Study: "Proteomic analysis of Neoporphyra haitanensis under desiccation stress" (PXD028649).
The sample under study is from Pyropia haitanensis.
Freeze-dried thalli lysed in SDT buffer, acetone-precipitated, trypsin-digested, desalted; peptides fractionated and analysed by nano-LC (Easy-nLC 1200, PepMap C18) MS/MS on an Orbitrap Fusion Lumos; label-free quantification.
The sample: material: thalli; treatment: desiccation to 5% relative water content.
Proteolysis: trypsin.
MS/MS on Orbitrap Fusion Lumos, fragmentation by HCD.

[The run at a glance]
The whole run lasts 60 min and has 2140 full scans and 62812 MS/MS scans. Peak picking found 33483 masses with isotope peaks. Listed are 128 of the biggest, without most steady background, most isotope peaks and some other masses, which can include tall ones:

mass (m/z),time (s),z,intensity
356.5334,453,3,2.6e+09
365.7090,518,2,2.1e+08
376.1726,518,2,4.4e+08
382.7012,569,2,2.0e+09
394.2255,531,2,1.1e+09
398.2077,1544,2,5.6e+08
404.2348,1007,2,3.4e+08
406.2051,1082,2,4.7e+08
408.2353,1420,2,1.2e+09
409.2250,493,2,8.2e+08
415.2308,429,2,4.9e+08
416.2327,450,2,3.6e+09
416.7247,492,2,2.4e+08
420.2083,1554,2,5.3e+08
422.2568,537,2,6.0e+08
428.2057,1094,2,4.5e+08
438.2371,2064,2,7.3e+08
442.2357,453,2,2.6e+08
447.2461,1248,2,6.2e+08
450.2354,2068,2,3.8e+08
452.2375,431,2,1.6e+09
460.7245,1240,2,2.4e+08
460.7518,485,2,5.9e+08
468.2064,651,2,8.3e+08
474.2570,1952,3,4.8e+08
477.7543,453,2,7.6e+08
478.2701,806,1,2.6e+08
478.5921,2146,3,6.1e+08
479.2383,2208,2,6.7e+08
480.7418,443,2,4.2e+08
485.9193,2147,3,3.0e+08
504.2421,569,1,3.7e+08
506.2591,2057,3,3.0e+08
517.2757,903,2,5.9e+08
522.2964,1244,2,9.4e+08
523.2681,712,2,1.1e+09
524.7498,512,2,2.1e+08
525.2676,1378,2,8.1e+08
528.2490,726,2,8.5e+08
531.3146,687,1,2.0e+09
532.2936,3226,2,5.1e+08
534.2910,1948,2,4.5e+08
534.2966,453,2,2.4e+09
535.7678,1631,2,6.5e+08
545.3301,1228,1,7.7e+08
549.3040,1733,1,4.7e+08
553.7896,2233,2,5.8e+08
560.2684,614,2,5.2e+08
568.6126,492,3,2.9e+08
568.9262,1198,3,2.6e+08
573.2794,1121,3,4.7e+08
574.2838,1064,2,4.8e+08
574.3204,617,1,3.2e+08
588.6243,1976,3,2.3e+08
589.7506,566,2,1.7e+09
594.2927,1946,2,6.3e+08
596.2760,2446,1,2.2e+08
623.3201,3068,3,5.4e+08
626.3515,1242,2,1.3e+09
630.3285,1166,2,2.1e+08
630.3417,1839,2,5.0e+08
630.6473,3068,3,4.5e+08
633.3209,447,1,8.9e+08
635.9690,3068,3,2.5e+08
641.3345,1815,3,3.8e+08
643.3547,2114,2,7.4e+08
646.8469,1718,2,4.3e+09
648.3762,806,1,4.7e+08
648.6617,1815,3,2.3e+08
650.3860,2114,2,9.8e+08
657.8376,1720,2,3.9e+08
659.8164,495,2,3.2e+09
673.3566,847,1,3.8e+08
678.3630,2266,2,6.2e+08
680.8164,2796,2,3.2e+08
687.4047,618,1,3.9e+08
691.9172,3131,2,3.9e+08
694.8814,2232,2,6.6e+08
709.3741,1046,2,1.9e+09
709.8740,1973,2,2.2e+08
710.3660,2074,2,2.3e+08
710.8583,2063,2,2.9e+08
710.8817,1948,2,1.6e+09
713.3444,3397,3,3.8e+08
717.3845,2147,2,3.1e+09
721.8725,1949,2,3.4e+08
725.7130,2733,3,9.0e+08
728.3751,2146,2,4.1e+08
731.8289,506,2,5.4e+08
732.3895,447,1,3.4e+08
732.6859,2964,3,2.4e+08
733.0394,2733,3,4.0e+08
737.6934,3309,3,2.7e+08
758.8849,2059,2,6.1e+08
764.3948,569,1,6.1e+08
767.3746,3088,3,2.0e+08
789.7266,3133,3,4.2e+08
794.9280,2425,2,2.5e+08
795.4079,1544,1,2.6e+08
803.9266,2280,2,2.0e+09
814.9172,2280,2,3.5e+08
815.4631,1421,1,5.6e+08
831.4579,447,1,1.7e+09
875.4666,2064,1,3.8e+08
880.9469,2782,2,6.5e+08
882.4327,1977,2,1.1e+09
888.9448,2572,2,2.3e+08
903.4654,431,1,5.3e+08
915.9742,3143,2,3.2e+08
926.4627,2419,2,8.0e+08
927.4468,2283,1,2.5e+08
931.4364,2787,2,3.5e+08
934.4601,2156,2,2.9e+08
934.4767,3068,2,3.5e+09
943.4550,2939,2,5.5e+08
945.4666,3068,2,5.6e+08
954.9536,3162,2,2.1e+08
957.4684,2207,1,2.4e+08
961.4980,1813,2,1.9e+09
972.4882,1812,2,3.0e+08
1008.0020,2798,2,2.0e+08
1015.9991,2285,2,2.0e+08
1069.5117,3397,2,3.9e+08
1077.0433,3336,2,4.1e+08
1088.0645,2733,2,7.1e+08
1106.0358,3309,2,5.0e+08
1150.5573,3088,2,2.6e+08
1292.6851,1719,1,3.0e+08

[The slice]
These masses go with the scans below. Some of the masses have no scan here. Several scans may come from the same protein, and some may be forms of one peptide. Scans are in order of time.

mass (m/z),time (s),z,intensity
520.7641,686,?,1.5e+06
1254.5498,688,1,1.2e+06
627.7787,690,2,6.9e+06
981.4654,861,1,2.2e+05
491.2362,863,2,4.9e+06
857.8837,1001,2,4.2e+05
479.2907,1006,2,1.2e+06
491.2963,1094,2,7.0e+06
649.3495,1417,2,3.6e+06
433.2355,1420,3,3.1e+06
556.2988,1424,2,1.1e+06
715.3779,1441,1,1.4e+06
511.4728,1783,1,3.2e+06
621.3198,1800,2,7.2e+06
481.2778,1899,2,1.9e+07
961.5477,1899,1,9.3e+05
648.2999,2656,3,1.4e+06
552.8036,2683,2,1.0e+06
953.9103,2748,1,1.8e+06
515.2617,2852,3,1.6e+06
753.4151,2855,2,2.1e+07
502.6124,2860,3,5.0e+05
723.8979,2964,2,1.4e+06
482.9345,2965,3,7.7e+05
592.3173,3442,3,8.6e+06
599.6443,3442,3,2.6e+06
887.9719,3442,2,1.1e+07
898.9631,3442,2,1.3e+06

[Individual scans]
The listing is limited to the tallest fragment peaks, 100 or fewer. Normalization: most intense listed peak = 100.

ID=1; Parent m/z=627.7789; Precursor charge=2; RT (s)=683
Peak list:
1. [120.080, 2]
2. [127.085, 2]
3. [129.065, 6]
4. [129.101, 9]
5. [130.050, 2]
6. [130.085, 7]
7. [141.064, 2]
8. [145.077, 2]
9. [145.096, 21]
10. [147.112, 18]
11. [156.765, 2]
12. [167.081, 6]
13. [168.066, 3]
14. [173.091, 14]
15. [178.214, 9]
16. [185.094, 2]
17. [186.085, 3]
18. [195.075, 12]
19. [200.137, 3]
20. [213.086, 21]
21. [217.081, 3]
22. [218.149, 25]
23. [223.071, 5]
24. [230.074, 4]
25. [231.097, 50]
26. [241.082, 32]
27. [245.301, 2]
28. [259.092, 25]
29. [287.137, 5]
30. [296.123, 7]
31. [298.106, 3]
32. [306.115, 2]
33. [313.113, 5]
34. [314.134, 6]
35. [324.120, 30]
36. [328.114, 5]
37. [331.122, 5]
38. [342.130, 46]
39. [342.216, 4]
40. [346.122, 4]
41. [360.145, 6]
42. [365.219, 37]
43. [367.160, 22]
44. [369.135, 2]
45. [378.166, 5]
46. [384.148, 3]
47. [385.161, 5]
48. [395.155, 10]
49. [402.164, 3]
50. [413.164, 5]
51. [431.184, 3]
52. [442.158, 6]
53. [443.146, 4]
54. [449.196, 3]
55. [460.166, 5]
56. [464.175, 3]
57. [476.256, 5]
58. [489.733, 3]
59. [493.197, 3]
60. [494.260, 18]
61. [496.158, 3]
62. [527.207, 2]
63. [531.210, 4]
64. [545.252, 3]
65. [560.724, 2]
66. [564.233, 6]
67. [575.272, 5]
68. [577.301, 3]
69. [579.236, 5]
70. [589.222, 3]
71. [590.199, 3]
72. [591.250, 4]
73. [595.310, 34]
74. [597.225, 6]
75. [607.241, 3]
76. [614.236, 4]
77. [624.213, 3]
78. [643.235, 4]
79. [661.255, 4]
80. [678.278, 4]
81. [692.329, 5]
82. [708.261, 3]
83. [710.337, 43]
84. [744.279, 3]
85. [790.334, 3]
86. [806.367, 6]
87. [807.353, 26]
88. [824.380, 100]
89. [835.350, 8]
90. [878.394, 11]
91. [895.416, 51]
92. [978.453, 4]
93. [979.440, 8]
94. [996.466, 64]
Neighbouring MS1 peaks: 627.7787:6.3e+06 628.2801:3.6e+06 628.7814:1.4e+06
Best hit: EETANDTEFAK, high, 99%
Fragment ions: 147.11: y1 | 218.15: y2 | 365.22: y3 | 494.26: y4 | 595.31: y5 | 710.34: y6 | 824.38: y7 | 895.42: y8 | 996.47: y9 | 259.09: b2 | 360.15: b3 | 431.18: b4 | 129.10: y1-H2O | 130.09: y1-NH3 | 476.26: y4-H2O | 577.30: y5-H2O | 692.33: y6-H2O | 806.37: y7-H2O | 807.35: y7-NH3 | 878.39: y8-NH3 | 978.45: y9-H2O | 979.44: y9-NH3 | 489.73: y9-H2O(2+) | 241.08: b2-H2O | 342.13: b3-H2O | 413.16: b4-H2O | 527.21: b5-H2O | 744.28: b7-NH3 | 231.10: a2 | 145.10: int(TA-CO) | 173.09: int(TA) | 217.08: int(DT) | 287.14: int(TAN) | 378.17: int(TEF) | 402.16: int(TAND) | 460.17: int(NDTE) | 493.20: int(DTEF) | 120.08: Imm-F

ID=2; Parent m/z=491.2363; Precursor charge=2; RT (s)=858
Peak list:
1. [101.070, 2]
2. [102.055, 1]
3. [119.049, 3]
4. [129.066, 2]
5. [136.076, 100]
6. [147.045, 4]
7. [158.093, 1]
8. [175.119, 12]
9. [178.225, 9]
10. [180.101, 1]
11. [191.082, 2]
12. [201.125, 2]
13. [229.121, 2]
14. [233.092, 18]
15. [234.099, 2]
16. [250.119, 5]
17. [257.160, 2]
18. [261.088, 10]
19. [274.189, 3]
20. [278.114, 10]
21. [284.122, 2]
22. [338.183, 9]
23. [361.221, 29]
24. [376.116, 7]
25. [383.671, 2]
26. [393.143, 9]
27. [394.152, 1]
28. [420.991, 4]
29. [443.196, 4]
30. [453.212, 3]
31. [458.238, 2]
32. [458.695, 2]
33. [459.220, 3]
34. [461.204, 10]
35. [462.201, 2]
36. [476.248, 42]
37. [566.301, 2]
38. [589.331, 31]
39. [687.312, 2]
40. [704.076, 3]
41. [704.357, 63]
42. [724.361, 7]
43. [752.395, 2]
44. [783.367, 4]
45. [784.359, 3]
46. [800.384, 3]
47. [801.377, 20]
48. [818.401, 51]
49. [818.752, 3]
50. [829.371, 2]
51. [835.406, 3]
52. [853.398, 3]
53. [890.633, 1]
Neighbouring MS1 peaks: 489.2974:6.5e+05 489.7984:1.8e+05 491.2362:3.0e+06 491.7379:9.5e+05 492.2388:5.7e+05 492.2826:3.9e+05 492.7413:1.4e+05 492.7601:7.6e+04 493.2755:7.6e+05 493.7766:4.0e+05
Best hit: YNDLDSVR, high, 99%
Fragment ions: 175.12: y1 | 274.19: y2 | 361.22: y3 | 476.25: y4 | 589.33: y5 | 704.36: y6 | 818.40: y7 | 278.11: b2 | 393.14: b3 | 158.09: y1-NH3 | 257.16: y2-NH3 | 458.24: y4-H2O | 459.22: y4-NH3 | 800.38: y7-H2O | 801.38: y7-NH3 | 261.09: b2-NH3 | 376.12: b3-NH3 | 250.12: a2 | 201.13: int(DL-CO) | 229.12: int(DL) | 136.08: Imm-Y

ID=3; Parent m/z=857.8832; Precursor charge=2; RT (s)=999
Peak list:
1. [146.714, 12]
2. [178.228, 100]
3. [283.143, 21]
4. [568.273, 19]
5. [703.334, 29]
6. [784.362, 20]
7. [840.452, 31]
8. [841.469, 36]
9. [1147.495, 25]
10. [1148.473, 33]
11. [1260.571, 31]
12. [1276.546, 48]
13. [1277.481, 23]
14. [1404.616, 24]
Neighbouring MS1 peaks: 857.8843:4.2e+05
Best hit: FYKEETANDTEFAK with a sodium ion in place of a proton (+21.982 Da); the site is not settled, low, 40%
Fragment ions: 1147.50: y10 | 1276.55: y11 | 1404.62: y12 | 784.36: y13(2+) | 568.27: b4 | 283.14: a2

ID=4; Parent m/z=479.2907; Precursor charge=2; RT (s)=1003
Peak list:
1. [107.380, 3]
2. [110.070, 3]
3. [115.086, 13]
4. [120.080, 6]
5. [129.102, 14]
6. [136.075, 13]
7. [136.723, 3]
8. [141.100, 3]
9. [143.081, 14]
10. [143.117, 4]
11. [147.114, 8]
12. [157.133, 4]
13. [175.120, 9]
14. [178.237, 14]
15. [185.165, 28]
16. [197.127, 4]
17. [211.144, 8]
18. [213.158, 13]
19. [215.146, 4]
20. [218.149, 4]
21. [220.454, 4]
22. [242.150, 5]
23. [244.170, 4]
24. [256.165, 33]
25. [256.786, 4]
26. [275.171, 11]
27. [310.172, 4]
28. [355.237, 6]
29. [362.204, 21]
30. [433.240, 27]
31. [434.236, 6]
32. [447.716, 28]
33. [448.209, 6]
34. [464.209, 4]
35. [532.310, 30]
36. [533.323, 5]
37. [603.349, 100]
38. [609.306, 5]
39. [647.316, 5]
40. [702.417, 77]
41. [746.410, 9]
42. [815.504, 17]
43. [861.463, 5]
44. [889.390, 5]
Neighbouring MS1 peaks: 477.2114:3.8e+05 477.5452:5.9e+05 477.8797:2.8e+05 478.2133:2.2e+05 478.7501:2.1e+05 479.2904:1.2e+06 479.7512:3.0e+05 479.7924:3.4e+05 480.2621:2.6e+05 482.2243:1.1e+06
Best hit: AAIVAVASGAK, high, 99%
Fragment ions: 147.11: y1 | 218.15: y2 | 275.17: y3 | 362.20: y4 | 433.24: y5 | 532.31: y6 | 603.35: y7 | 702.42: y8 | 815.50: y9 | 143.08: b2 | 256.17: b3 | 355.24: b4 | 129.10: y1-H2O | 115.09: a2 | 185.17: int(IV-CO) | 213.16: int(IV) | 242.15: int(AVA)

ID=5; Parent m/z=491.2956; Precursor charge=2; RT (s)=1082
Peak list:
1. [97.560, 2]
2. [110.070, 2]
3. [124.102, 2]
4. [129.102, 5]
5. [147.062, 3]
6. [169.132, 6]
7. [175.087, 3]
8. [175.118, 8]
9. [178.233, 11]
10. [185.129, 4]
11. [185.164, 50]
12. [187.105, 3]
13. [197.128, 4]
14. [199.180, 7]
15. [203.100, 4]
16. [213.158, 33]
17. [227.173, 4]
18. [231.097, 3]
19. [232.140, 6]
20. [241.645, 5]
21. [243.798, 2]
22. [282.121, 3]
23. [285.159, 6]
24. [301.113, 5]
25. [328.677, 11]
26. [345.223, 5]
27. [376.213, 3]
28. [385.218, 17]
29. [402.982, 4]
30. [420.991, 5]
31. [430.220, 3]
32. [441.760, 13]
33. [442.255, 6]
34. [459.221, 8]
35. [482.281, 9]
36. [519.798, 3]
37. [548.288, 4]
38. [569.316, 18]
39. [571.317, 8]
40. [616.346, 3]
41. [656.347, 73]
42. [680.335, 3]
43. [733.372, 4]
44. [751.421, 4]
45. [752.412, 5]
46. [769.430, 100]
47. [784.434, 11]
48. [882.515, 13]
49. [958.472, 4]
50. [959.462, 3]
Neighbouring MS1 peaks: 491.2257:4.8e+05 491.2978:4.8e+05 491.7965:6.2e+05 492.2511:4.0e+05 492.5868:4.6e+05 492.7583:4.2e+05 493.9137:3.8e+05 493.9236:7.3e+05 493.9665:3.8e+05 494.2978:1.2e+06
Best hit: VLLSSHLGR, high, 99%
Fragment ions: 175.12: y1 | 232.14: y2 | 345.22: y3 | 482.28: y4 | 241.65: y4(2+) | 569.32: y5 | 285.16: y5(2+) | 656.35: y6 | 328.68: y6(2+) | 769.43: y7 | 385.22: y7(2+) | 882.52: y8 | 441.76: y8(2+) | 213.16: b2 | 751.42: y7-H2O | 752.41: y7-NH3 | 376.21: y7-H2O(2+) | 185.16: a2 | 199.18: int(LL-CO) | 227.17: int(LL) | 110.07: Imm-H

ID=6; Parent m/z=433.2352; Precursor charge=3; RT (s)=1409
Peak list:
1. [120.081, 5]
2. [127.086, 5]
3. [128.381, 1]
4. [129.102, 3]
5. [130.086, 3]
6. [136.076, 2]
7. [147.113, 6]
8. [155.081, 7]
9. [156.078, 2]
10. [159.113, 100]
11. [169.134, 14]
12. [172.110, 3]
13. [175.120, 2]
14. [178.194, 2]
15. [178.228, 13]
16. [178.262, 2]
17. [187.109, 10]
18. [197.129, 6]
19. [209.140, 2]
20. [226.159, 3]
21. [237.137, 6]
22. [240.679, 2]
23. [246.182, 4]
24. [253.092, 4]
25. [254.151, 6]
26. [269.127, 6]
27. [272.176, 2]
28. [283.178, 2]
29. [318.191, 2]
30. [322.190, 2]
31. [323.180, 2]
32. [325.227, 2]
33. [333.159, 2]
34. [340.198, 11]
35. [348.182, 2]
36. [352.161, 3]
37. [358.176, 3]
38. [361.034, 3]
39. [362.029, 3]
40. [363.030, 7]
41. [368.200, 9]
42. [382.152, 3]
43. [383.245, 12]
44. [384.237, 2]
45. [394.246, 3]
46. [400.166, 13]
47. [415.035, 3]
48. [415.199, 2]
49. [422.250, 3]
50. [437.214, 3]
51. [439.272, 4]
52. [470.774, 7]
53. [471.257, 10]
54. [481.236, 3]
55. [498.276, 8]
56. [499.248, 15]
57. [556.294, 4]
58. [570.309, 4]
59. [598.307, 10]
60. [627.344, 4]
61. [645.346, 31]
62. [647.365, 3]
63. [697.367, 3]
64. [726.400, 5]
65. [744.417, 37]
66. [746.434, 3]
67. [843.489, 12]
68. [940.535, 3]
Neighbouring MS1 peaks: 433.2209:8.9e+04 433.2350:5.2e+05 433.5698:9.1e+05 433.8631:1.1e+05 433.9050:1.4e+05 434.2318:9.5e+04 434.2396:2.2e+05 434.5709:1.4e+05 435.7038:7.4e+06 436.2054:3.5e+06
Best hit: SVGGGPVVFDHVK, high, 99%
Fragment ions: 147.11: y1 | 246.18: y2 | 383.25: y3 | 498.28: y4 | 645.35: y5 | 323.18: y5(2+) | 744.42: y6 | 843.49: y7 | 422.25: y7(2+) | 940.54: y8 | 470.77: y8(2+) | 556.29: y11(2+) | 187.11: b2 | 358.18: b5 | 129.10: y1-H2O | 130.09: y1-NH3 | 481.24: y4-NH3 | 627.34: y5-H2O | 726.40: y6-H2O | 437.21: b6-H2O | 159.11: a2 | 169.13: int(PV-CO) | 197.13: int(PV) | 209.14: int(HV-CO) | 237.14: int(HV) | 254.15: int(GPV) | 269.13: int(GGGP) | 400.17: int(FDH) | 120.08: Imm-F

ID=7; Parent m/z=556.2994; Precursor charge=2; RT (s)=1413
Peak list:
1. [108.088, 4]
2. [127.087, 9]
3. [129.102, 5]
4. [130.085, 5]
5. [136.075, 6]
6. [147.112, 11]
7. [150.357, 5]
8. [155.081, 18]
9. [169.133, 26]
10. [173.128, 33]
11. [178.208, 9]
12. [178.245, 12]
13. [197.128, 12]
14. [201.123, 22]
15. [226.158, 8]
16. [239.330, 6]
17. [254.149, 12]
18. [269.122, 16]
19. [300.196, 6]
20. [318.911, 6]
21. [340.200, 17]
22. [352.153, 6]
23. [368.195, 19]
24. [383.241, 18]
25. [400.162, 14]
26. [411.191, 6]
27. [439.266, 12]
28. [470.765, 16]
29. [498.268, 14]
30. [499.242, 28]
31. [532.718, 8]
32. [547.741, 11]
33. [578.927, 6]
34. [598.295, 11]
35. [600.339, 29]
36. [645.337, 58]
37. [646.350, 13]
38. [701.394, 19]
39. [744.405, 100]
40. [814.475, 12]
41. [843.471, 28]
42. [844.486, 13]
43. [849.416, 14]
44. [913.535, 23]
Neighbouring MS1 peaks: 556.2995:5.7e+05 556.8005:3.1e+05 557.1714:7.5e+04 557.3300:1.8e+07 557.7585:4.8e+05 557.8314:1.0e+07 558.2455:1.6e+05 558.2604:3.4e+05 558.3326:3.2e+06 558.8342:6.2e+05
Relative to scan 6, the neutral mass is about 186.10 Da lighter. Recurring here: that scan's y1, y3, y4, y5, y6, y7 and y8(2+).
Best hit: GGGPVVFDHVK, high, 99%
Fragment ions: 147.11: y1 | 383.24: y3 | 498.27: y4 | 645.34: y5 | 744.41: y6 | 843.47: y7 | 470.77: y8(2+) | 269.12: b4 | 368.20: b5 | 129.10: y1-H2O | 130.09: y1-NH3 | 340.20: a5 | 254.15: int(GPV) | 400.16: int(FDH)

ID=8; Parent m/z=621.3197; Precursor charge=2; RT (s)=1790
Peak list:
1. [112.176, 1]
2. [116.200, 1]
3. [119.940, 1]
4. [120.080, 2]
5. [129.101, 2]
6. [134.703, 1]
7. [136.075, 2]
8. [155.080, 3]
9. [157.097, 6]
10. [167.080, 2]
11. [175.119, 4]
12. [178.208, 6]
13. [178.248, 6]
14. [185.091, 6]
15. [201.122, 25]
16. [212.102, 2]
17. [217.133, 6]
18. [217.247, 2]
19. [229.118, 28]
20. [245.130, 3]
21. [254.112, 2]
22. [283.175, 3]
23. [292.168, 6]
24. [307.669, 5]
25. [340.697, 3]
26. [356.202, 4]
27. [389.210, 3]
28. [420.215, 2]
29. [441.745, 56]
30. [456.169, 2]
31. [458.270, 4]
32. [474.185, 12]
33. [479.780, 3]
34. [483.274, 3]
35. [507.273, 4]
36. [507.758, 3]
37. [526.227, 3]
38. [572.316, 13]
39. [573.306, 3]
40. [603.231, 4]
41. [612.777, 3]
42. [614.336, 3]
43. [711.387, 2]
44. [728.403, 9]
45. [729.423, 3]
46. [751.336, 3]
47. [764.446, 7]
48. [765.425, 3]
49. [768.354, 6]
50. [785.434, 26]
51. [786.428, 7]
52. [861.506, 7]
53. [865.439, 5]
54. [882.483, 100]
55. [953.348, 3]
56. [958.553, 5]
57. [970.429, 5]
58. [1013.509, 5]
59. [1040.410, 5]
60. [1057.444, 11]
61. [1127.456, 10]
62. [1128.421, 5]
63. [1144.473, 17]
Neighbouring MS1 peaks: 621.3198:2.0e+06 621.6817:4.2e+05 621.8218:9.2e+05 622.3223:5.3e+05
Best hit: DLMPGGVNSPVR, high, 99%
Fragment ions: 175.12: y1 | 458.27: y4 | 572.32: y5 | 728.40: y7 | 785.43: y8 | 882.48: y9 | 441.75: y9(2+) | 1013.51: y10 | 507.27: y10(2+) | 229.12: b2 | 711.39: y7-NH3 | 865.44: y9-NH3 | 201.12: a2 | 129.10: int(GV-CO) | 155.08: int(PG) | 157.10: int(GV) | 167.08: int(SP-H2O) | 185.09: int(SP) | 212.10: int(PGG) | 245.13: int(LM)

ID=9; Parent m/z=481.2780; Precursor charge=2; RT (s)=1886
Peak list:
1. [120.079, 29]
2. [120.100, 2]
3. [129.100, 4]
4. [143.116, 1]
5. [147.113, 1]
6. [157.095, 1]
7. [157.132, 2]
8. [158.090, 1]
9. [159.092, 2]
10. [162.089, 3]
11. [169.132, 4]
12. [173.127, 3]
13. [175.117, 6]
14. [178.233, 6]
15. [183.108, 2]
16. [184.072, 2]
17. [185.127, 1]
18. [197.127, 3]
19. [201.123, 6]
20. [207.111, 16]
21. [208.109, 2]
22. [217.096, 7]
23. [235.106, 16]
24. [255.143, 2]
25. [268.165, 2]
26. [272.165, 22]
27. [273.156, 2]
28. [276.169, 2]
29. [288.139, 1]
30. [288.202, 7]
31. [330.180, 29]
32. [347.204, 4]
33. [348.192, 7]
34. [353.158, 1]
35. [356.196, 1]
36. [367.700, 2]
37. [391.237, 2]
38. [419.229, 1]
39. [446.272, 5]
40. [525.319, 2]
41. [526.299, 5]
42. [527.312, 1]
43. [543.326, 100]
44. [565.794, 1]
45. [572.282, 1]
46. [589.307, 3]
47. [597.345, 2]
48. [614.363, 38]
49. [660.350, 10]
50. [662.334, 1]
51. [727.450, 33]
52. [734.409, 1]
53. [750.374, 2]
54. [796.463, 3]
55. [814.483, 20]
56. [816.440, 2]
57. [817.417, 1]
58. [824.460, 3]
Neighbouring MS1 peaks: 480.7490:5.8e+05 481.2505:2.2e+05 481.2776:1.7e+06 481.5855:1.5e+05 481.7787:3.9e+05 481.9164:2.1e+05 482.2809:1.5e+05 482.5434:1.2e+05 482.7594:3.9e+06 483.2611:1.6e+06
Best hit: FSLAPVATR, high, 99%
Fragment ions: 175.12: y1 | 276.17: y2 | 347.20: y3 | 446.27: y4 | 543.33: y5 | 272.17: y5(2+) | 614.36: y6 | 727.45: y7 | 814.48: y8 | 235.11: b2 | 348.19: b3 | 419.23: b4 | 158.09: y1-NH3 | 525.32: y5-H2O | 526.30: y5-NH3 | 796.46: y8-H2O | 217.10: b2-H2O | 330.18: b3-H2O | 597.35: b6-H2O | 207.11: a2 | 391.24: a4 | 157.13: int(LA-CO) | 169.13: int(PV-CO) | 173.13: int(SL-CO) | 185.13: int(LA) | 197.13: int(PV) | 201.12: int(SL) | 268.17: int(APV) | 120.08: Imm-F

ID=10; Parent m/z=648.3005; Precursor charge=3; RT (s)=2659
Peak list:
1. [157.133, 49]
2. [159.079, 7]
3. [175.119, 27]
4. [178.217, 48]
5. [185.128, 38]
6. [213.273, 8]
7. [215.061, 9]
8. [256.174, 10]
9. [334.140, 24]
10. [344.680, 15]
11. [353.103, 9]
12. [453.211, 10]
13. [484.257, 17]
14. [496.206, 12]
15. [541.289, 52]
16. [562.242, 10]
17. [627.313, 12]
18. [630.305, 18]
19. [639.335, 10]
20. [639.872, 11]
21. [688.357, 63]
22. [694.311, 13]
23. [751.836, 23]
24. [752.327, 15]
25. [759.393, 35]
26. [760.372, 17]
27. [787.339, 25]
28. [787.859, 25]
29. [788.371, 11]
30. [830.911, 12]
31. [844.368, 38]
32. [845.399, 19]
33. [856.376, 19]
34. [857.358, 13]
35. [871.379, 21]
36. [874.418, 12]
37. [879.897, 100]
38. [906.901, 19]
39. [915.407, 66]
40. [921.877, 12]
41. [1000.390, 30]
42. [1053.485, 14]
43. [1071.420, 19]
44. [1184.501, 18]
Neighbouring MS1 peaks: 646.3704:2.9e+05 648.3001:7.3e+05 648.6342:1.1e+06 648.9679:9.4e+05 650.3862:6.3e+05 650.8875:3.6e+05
Best hit: LAANADMFVNDAFGTAHR plus a sodium ion in place of a proton (+21.982 Da), site not determined, fairly high, 90%
Fragment ions: 175.12: y1 | 484.26: y4 | 541.29: y5 | 688.36: y6 | 344.68: y6(2+) | 759.39: y7 | 874.42: y8 | 751.84: y13(2+) | 787.34: y14(2+) | 844.37: y15(2+) | 879.90: y16(2+) | 915.41: y17(2+) | 185.13: b2 | 856.38: b8 | 1184.50: b11 | 871.38: y16-NH3(2+) | 906.90: y17-NH3(2+) | 157.13: a2 | 334.14: int(DAF)

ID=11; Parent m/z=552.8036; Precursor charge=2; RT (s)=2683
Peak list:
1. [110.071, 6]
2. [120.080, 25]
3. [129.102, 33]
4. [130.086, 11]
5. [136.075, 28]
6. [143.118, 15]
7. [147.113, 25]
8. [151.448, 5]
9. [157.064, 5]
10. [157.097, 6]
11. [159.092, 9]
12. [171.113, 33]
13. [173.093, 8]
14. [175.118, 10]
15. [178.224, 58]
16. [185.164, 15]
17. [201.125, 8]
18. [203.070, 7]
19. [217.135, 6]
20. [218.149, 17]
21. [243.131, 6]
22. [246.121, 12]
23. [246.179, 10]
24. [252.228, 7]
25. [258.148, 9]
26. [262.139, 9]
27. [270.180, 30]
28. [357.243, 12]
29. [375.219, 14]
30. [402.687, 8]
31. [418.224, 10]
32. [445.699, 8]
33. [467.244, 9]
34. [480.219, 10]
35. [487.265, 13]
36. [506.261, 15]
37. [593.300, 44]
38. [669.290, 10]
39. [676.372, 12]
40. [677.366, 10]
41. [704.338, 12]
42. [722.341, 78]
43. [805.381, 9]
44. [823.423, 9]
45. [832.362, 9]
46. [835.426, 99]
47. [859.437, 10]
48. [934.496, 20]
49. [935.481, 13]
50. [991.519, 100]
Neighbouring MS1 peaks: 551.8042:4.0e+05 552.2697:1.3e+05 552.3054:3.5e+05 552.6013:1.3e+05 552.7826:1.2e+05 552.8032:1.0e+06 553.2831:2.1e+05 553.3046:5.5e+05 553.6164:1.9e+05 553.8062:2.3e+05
Best hit: IGVIESMLDK, high, 99%
Fragment ions: 147.11: y1 | 262.14: y2 | 375.22: y3 | 506.26: y4 | 593.30: y5 | 722.34: y6 | 835.43: y7 | 934.50: y8 | 991.52: y9 | 171.11: b2 | 270.18: b3 | 129.10: y1-H2O | 130.09: y1-NH3 | 704.34: y6-H2O | 143.12: a2 | 157.10: int(GV)

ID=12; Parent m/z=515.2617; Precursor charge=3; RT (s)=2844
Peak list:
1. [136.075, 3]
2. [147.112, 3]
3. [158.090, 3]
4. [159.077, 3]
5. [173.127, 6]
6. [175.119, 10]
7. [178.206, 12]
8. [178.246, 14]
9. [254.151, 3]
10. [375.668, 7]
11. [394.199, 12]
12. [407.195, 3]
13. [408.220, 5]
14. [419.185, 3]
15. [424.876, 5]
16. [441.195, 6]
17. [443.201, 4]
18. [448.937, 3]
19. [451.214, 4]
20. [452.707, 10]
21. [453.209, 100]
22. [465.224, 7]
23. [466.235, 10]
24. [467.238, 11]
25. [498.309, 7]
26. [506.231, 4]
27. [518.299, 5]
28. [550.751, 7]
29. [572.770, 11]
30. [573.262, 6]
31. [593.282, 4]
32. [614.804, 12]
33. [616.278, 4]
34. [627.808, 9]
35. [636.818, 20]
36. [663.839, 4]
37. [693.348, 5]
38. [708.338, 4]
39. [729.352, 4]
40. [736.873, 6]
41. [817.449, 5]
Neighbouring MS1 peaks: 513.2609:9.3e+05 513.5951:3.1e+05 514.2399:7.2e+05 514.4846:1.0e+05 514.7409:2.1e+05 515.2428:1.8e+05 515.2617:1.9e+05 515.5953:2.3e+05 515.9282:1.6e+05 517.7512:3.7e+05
Best hit: ASIPTIEYLTAAGAK with a calcium ion in place of two protons (+37.947 Da); the site is not settled, low, 40%
Fragment ions: 147.11: y1 | 518.30: y6 | 636.82: y12(2+) | 424.88: y12(3+) | 693.35: y13(2+) | 736.87: y14(2+) | 159.08: b2 | 627.81: y12-H2O(2+) | 254.15: b3-H2O | 136.08: Imm-Y

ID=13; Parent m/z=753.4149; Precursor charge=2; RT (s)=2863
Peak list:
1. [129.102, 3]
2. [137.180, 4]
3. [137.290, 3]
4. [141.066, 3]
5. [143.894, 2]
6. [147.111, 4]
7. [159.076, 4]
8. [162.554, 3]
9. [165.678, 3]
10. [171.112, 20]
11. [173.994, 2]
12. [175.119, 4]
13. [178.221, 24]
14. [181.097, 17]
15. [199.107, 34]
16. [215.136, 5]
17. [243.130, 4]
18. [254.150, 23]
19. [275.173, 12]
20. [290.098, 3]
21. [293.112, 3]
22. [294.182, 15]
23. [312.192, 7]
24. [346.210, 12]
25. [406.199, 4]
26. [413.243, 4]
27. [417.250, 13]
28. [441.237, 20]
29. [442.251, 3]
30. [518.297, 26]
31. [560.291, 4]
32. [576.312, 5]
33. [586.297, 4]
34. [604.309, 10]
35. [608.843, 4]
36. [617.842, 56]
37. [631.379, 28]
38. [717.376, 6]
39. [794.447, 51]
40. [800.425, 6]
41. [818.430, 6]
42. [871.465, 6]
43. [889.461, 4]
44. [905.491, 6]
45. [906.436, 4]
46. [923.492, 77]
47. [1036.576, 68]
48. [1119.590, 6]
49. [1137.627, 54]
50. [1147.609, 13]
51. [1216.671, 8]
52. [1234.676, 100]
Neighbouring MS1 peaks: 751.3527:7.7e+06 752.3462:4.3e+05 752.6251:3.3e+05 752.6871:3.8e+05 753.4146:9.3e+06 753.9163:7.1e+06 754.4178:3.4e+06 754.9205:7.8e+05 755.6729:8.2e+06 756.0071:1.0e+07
Best hit: ASIPTIEYLTAAGAK, high, 99%
Fragment ions: 147.11: y1 | 275.17: y3 | 346.21: y4 | 417.25: y5 | 518.30: y6 | 631.38: y7 | 794.45: y8 | 923.49: y9 | 1036.58: y10 | 1137.63: y11 | 1234.68: y12 | 617.84: y12(2+) | 159.08: b2 | 129.10: y1-H2O | 1216.67: y12-H2O | 608.84: y12-H2O(2+) | 141.07: b2-H2O | 254.15: b3-H2O | 294.18: int(IPT-H2O) | 312.19: int(IPT) | 406.20: int(IEY) | 441.24: int(PTIE)

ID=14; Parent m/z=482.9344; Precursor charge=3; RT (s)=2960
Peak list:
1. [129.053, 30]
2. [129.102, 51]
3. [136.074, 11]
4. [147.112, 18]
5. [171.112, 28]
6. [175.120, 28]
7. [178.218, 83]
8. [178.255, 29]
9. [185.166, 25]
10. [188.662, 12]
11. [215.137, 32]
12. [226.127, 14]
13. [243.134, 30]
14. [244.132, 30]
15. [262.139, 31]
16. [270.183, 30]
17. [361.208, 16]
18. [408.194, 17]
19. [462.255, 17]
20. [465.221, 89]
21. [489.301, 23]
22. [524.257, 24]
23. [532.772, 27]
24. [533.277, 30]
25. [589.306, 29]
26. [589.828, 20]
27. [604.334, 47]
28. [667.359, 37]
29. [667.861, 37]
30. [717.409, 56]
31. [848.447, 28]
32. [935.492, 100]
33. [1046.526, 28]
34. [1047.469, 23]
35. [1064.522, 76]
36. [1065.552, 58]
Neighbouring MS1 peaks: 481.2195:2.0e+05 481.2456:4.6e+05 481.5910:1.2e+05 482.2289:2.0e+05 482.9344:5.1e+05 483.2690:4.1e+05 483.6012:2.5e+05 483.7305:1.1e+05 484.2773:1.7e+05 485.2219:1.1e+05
Against scan 11, the neutral mass is about 342.19 Da heavier. The peaks in common include that scan's b2, b3, y1 and y2. Shifted by that mass: that scan's y3 to 717.41 (y6 here), y4 to 848.45 (y7 here), y5 to 935.49 (y8 here), y6 to 1064.52 (y9 here).
Best hit: IGVIESMLDKVDK, high, 99%
Fragment ions: 147.11: y1 | 262.14: y2 | 361.21: y3 | 489.30: y4 | 604.33: y5 | 717.41: y6 | 848.45: y7 | 935.49: y8 | 1064.52: y9 | 532.77: y9(2+) | 589.31: y10(2+) | 667.36: y12(2+) | 171.11: b2 | 270.18: b3 | 129.10: y1-H2O | 244.13: y2-H2O | 1046.53: y9-H2O | 524.26: y9-NH3(2+) | 215.14: int(IE-CO) | 243.13: int(IE) | 533.28: y9(2+) 13C | 667.86: y12(2+) 13C

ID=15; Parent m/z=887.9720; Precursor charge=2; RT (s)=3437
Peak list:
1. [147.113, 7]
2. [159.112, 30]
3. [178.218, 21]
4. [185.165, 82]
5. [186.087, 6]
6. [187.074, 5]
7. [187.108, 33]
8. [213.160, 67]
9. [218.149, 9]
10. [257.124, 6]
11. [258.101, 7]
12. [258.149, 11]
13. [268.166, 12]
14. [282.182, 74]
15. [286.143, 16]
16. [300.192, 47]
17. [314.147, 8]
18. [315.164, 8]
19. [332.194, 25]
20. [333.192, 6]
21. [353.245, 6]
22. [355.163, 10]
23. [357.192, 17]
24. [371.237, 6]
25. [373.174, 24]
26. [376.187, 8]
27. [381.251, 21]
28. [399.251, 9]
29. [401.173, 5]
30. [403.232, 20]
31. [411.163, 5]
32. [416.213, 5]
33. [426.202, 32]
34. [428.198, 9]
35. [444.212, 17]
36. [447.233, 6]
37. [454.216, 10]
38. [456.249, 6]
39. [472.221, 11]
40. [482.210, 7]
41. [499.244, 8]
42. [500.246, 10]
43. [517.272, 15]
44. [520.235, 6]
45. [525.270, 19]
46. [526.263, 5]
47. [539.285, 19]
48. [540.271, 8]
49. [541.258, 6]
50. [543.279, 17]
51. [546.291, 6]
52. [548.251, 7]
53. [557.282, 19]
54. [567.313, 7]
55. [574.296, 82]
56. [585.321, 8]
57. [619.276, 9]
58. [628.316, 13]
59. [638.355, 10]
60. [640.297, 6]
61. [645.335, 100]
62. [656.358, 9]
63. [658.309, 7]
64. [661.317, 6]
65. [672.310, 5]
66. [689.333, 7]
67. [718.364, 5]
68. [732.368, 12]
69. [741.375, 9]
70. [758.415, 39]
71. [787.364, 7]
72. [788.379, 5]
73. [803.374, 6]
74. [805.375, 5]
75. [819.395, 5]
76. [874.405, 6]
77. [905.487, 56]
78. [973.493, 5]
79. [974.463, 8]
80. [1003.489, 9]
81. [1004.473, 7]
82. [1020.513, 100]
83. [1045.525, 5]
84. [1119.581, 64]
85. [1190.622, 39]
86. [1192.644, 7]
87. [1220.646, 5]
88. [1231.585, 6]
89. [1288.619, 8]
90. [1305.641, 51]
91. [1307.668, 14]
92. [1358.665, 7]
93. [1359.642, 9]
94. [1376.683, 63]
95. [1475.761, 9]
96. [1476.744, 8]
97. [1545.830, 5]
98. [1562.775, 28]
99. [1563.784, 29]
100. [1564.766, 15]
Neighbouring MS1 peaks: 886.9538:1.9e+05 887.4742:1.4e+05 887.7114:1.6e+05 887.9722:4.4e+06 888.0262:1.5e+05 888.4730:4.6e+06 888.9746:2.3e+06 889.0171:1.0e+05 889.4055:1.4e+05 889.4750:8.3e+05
Best hit: IVSVADAVDFIAGNANAK, high, 99%
Fragment ions: 147.11: y1 | 218.15: y2 | 332.19: y3 | 403.23: y4 | 517.27: y5 | 574.30: y6 | 645.34: y7 | 758.42: y8 | 905.49: y9 | 1020.51: y10 | 1119.58: y11 | 1190.62: y12 | 1305.64: y13 | 1376.68: y14 | 1475.76: y15 | 1562.78: y16 | 213.16: b2 | 300.19: b3 | 585.32: b6 | 656.36: b7 | 315.16: y3-NH3 | 500.25: y5-NH3 | 628.32: y7-NH3 | 1003.49: y10-NH3 | 1288.62: y13-NH3 | 1358.67: y14-H2O | 1359.64: y14-NH3 | 282.18: b3-H2O | 381.25: b4-H2O | 567.31: b6-H2O | 638.36: b7-H2O | 185.17: a2 | 159.11: int(VS-CO) | 186.09: int(NA) | 187.11: int(VS) | 257.12: int(ANA) | 314.15: int(AGNA) | 373.17: int(SVAD) | 376.19: int(DFI) | 1563.78: y16 13C

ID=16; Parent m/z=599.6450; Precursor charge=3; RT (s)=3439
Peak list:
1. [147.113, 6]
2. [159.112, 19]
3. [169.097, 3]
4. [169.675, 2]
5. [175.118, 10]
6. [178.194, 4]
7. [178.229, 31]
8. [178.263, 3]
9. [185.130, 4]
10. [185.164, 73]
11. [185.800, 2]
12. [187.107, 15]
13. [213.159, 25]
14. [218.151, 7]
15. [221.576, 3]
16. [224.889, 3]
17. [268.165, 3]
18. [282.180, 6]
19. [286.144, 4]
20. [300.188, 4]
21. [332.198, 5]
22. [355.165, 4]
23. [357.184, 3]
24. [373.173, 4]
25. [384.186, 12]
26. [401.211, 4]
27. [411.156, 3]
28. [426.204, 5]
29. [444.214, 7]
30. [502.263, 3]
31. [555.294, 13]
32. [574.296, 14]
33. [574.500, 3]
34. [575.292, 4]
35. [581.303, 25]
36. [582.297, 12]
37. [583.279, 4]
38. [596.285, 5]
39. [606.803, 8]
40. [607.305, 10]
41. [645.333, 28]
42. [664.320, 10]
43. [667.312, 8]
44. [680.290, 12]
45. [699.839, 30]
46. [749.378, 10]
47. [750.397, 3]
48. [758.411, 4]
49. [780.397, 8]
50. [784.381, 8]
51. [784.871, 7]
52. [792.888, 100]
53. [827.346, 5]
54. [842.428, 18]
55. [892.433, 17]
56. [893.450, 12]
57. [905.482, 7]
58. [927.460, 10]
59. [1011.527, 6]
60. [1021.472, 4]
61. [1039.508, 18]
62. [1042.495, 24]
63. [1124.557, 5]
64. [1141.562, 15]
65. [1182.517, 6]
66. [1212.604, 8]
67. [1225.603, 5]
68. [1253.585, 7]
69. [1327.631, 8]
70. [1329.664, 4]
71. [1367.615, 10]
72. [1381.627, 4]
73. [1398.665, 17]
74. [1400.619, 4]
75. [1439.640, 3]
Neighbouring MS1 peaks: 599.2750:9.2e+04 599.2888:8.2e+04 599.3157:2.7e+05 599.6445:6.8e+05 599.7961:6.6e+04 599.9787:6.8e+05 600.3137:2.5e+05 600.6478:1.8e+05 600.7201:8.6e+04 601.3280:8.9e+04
Relative to scan 15, this peptide measures about 21.98 Da heavier. Recurring here: scan 15's b3, y1, y2, y3, y6, y7, y8 and y9. Shifted by that mass: that scan's y10 to 1042.50, y11 to 1141.56, y12 to 1212.60, y13 to 1327.63, y14 to 1398.67.
Best hit: IVSVADAVDFIAGNANAK plus a sodium ion in place of a proton (+21.982 Da), site not determined, fairly high, 90%
Fragment ions: 147.11: y1 | 218.15: y2 | 332.20: y3 | 574.30: y6 | 645.33: y7 | 758.41: y8 | 905.48: y9 | 1042.50: y10 | 1141.56: y11 | 1212.60: y12 | 606.80: y12(2+) | 1327.63: y13 | 664.32: y13(2+) | 1398.67: y14 | 699.84: y14(2+) | 749.38: y15(2+) | 792.89: y16(2+) | 842.43: y17(2+) | 213.16: b2 | 300.19: b3 | 892.43: b9 | 1039.51: b10 | 1124.56: y11-NH3 | 1381.63: y14-NH3 | 784.38: y16-NH3(2+) | 282.18: b3-H2O | 185.16: a2 | 159.11: int(VS-CO) | 169.10: int(VS-H2O) | 185.13: int(IA) | 187.11: int(VS) | 373.17: int(SVAD) | 607.31: y12(2+) 13C

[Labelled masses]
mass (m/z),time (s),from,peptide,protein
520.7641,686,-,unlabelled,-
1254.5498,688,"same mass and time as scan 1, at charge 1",EETANDTEFAK,Phosphoglycerate kinase (B0M0U3)
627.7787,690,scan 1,EETANDTEFAK,Phosphoglycerate kinase (B0M0U3)
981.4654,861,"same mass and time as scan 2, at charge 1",YNDLDSVR,Uncharacterized protein (A0ACC3BWI9)
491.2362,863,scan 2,YNDLDSVR,Uncharacterized protein (A0ACC3BWI9)
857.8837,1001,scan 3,"FYKEETANDTEFAK plus a sodium ion in place of a proton (+21.982 Da), site not determined (only a guess)","Phosphoglycerate kinase (B0M0U3), if the peptide is right"
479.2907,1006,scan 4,AAIVAVASGAK,Uncharacterized protein (A0ACC3C9Q5)
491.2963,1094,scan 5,VLLSSHLGR,Phosphoglycerate kinase (B0M0U3)
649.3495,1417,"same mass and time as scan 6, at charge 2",SVGGGPVVFDHVK,Uncharacterized protein (A0ACC3BWI9)
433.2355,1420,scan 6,SVGGGPVVFDHVK,Uncharacterized protein (A0ACC3BWI9)
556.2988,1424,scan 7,GGGPVVFDHVK,Uncharacterized protein (A0ACC3BWI9)
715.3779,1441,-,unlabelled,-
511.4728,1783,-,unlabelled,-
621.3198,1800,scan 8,DLMPGGVNSPVR,Uncharacterized protein (A0ACC3BWI9)
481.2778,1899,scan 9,FSLAPVATR,Phosphoglycerate kinase (B0M0U3)
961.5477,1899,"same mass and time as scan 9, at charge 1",FSLAPVATR,Phosphoglycerate kinase (B0M0U3)
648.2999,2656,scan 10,LAANADMFVNDAFGTAHR with a sodium ion in place of a proton (+21.982 Da) (unlocalised),Phosphoglycerate kinase (B0M0U3)
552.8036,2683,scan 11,IGVIESMLDK,Phosphoglycerate kinase (B0M0U3)
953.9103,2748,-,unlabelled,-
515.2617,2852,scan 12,ASIPTIEYLTAAGAK + a calcium ion in place of two protons (+37.947 Da) (site open) (only a guess),"Phosphoglycerate kinase (B0M0U3), if the peptide is right"
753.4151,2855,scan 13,ASIPTIEYLTAAGAK,Phosphoglycerate kinase (B0M0U3)
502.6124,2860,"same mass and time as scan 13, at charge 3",ASIPTIEYLTAAGAK,Phosphoglycerate kinase (B0M0U3)
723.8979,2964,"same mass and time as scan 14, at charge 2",IGVIESMLDKVDK,Phosphoglycerate kinase (B0M0U3)
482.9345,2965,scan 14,IGVIESMLDKVDK,Phosphoglycerate kinase (B0M0U3)
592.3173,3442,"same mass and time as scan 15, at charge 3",IVSVADAVDFIAGNANAK,Uncharacterized protein (A0ACC3C8I0)
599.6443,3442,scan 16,IVSVADAVDFIAGNANAK with a sodium ion in place of a proton (+21.982 Da); the site is not settled,Uncharacterized protein (A0ACC3C8I0)
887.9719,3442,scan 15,IVSVADAVDFIAGNANAK,Uncharacterized protein (A0ACC3C8I0)
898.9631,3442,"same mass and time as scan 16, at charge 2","IVSVADAVDFIAGNANAK plus a sodium ion in place of a proton (+21.982 Da), site not determined",Uncharacterized protein (A0ACC3C8I0)

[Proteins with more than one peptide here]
- Scans 1, 5, 9, 10, 11, 13 and 14: 7 peptides of Phosphoglycerate kinase (B0M0U3, Pyropia yezoensis). These scans cover residues 99-122, 131-139, 182-192, 194-211 and 263-275 of its 457 residues. Scans 3 and 12 may belong here too.
- Scans 2, 6, 7 and 8: 4 peptides of Uncharacterized protein (I4F81_004826, A0ACC3BWI9, Pyropia yezoensis). These scans cover residues 23-34, 38-50 and 191-198 of its 441 residues.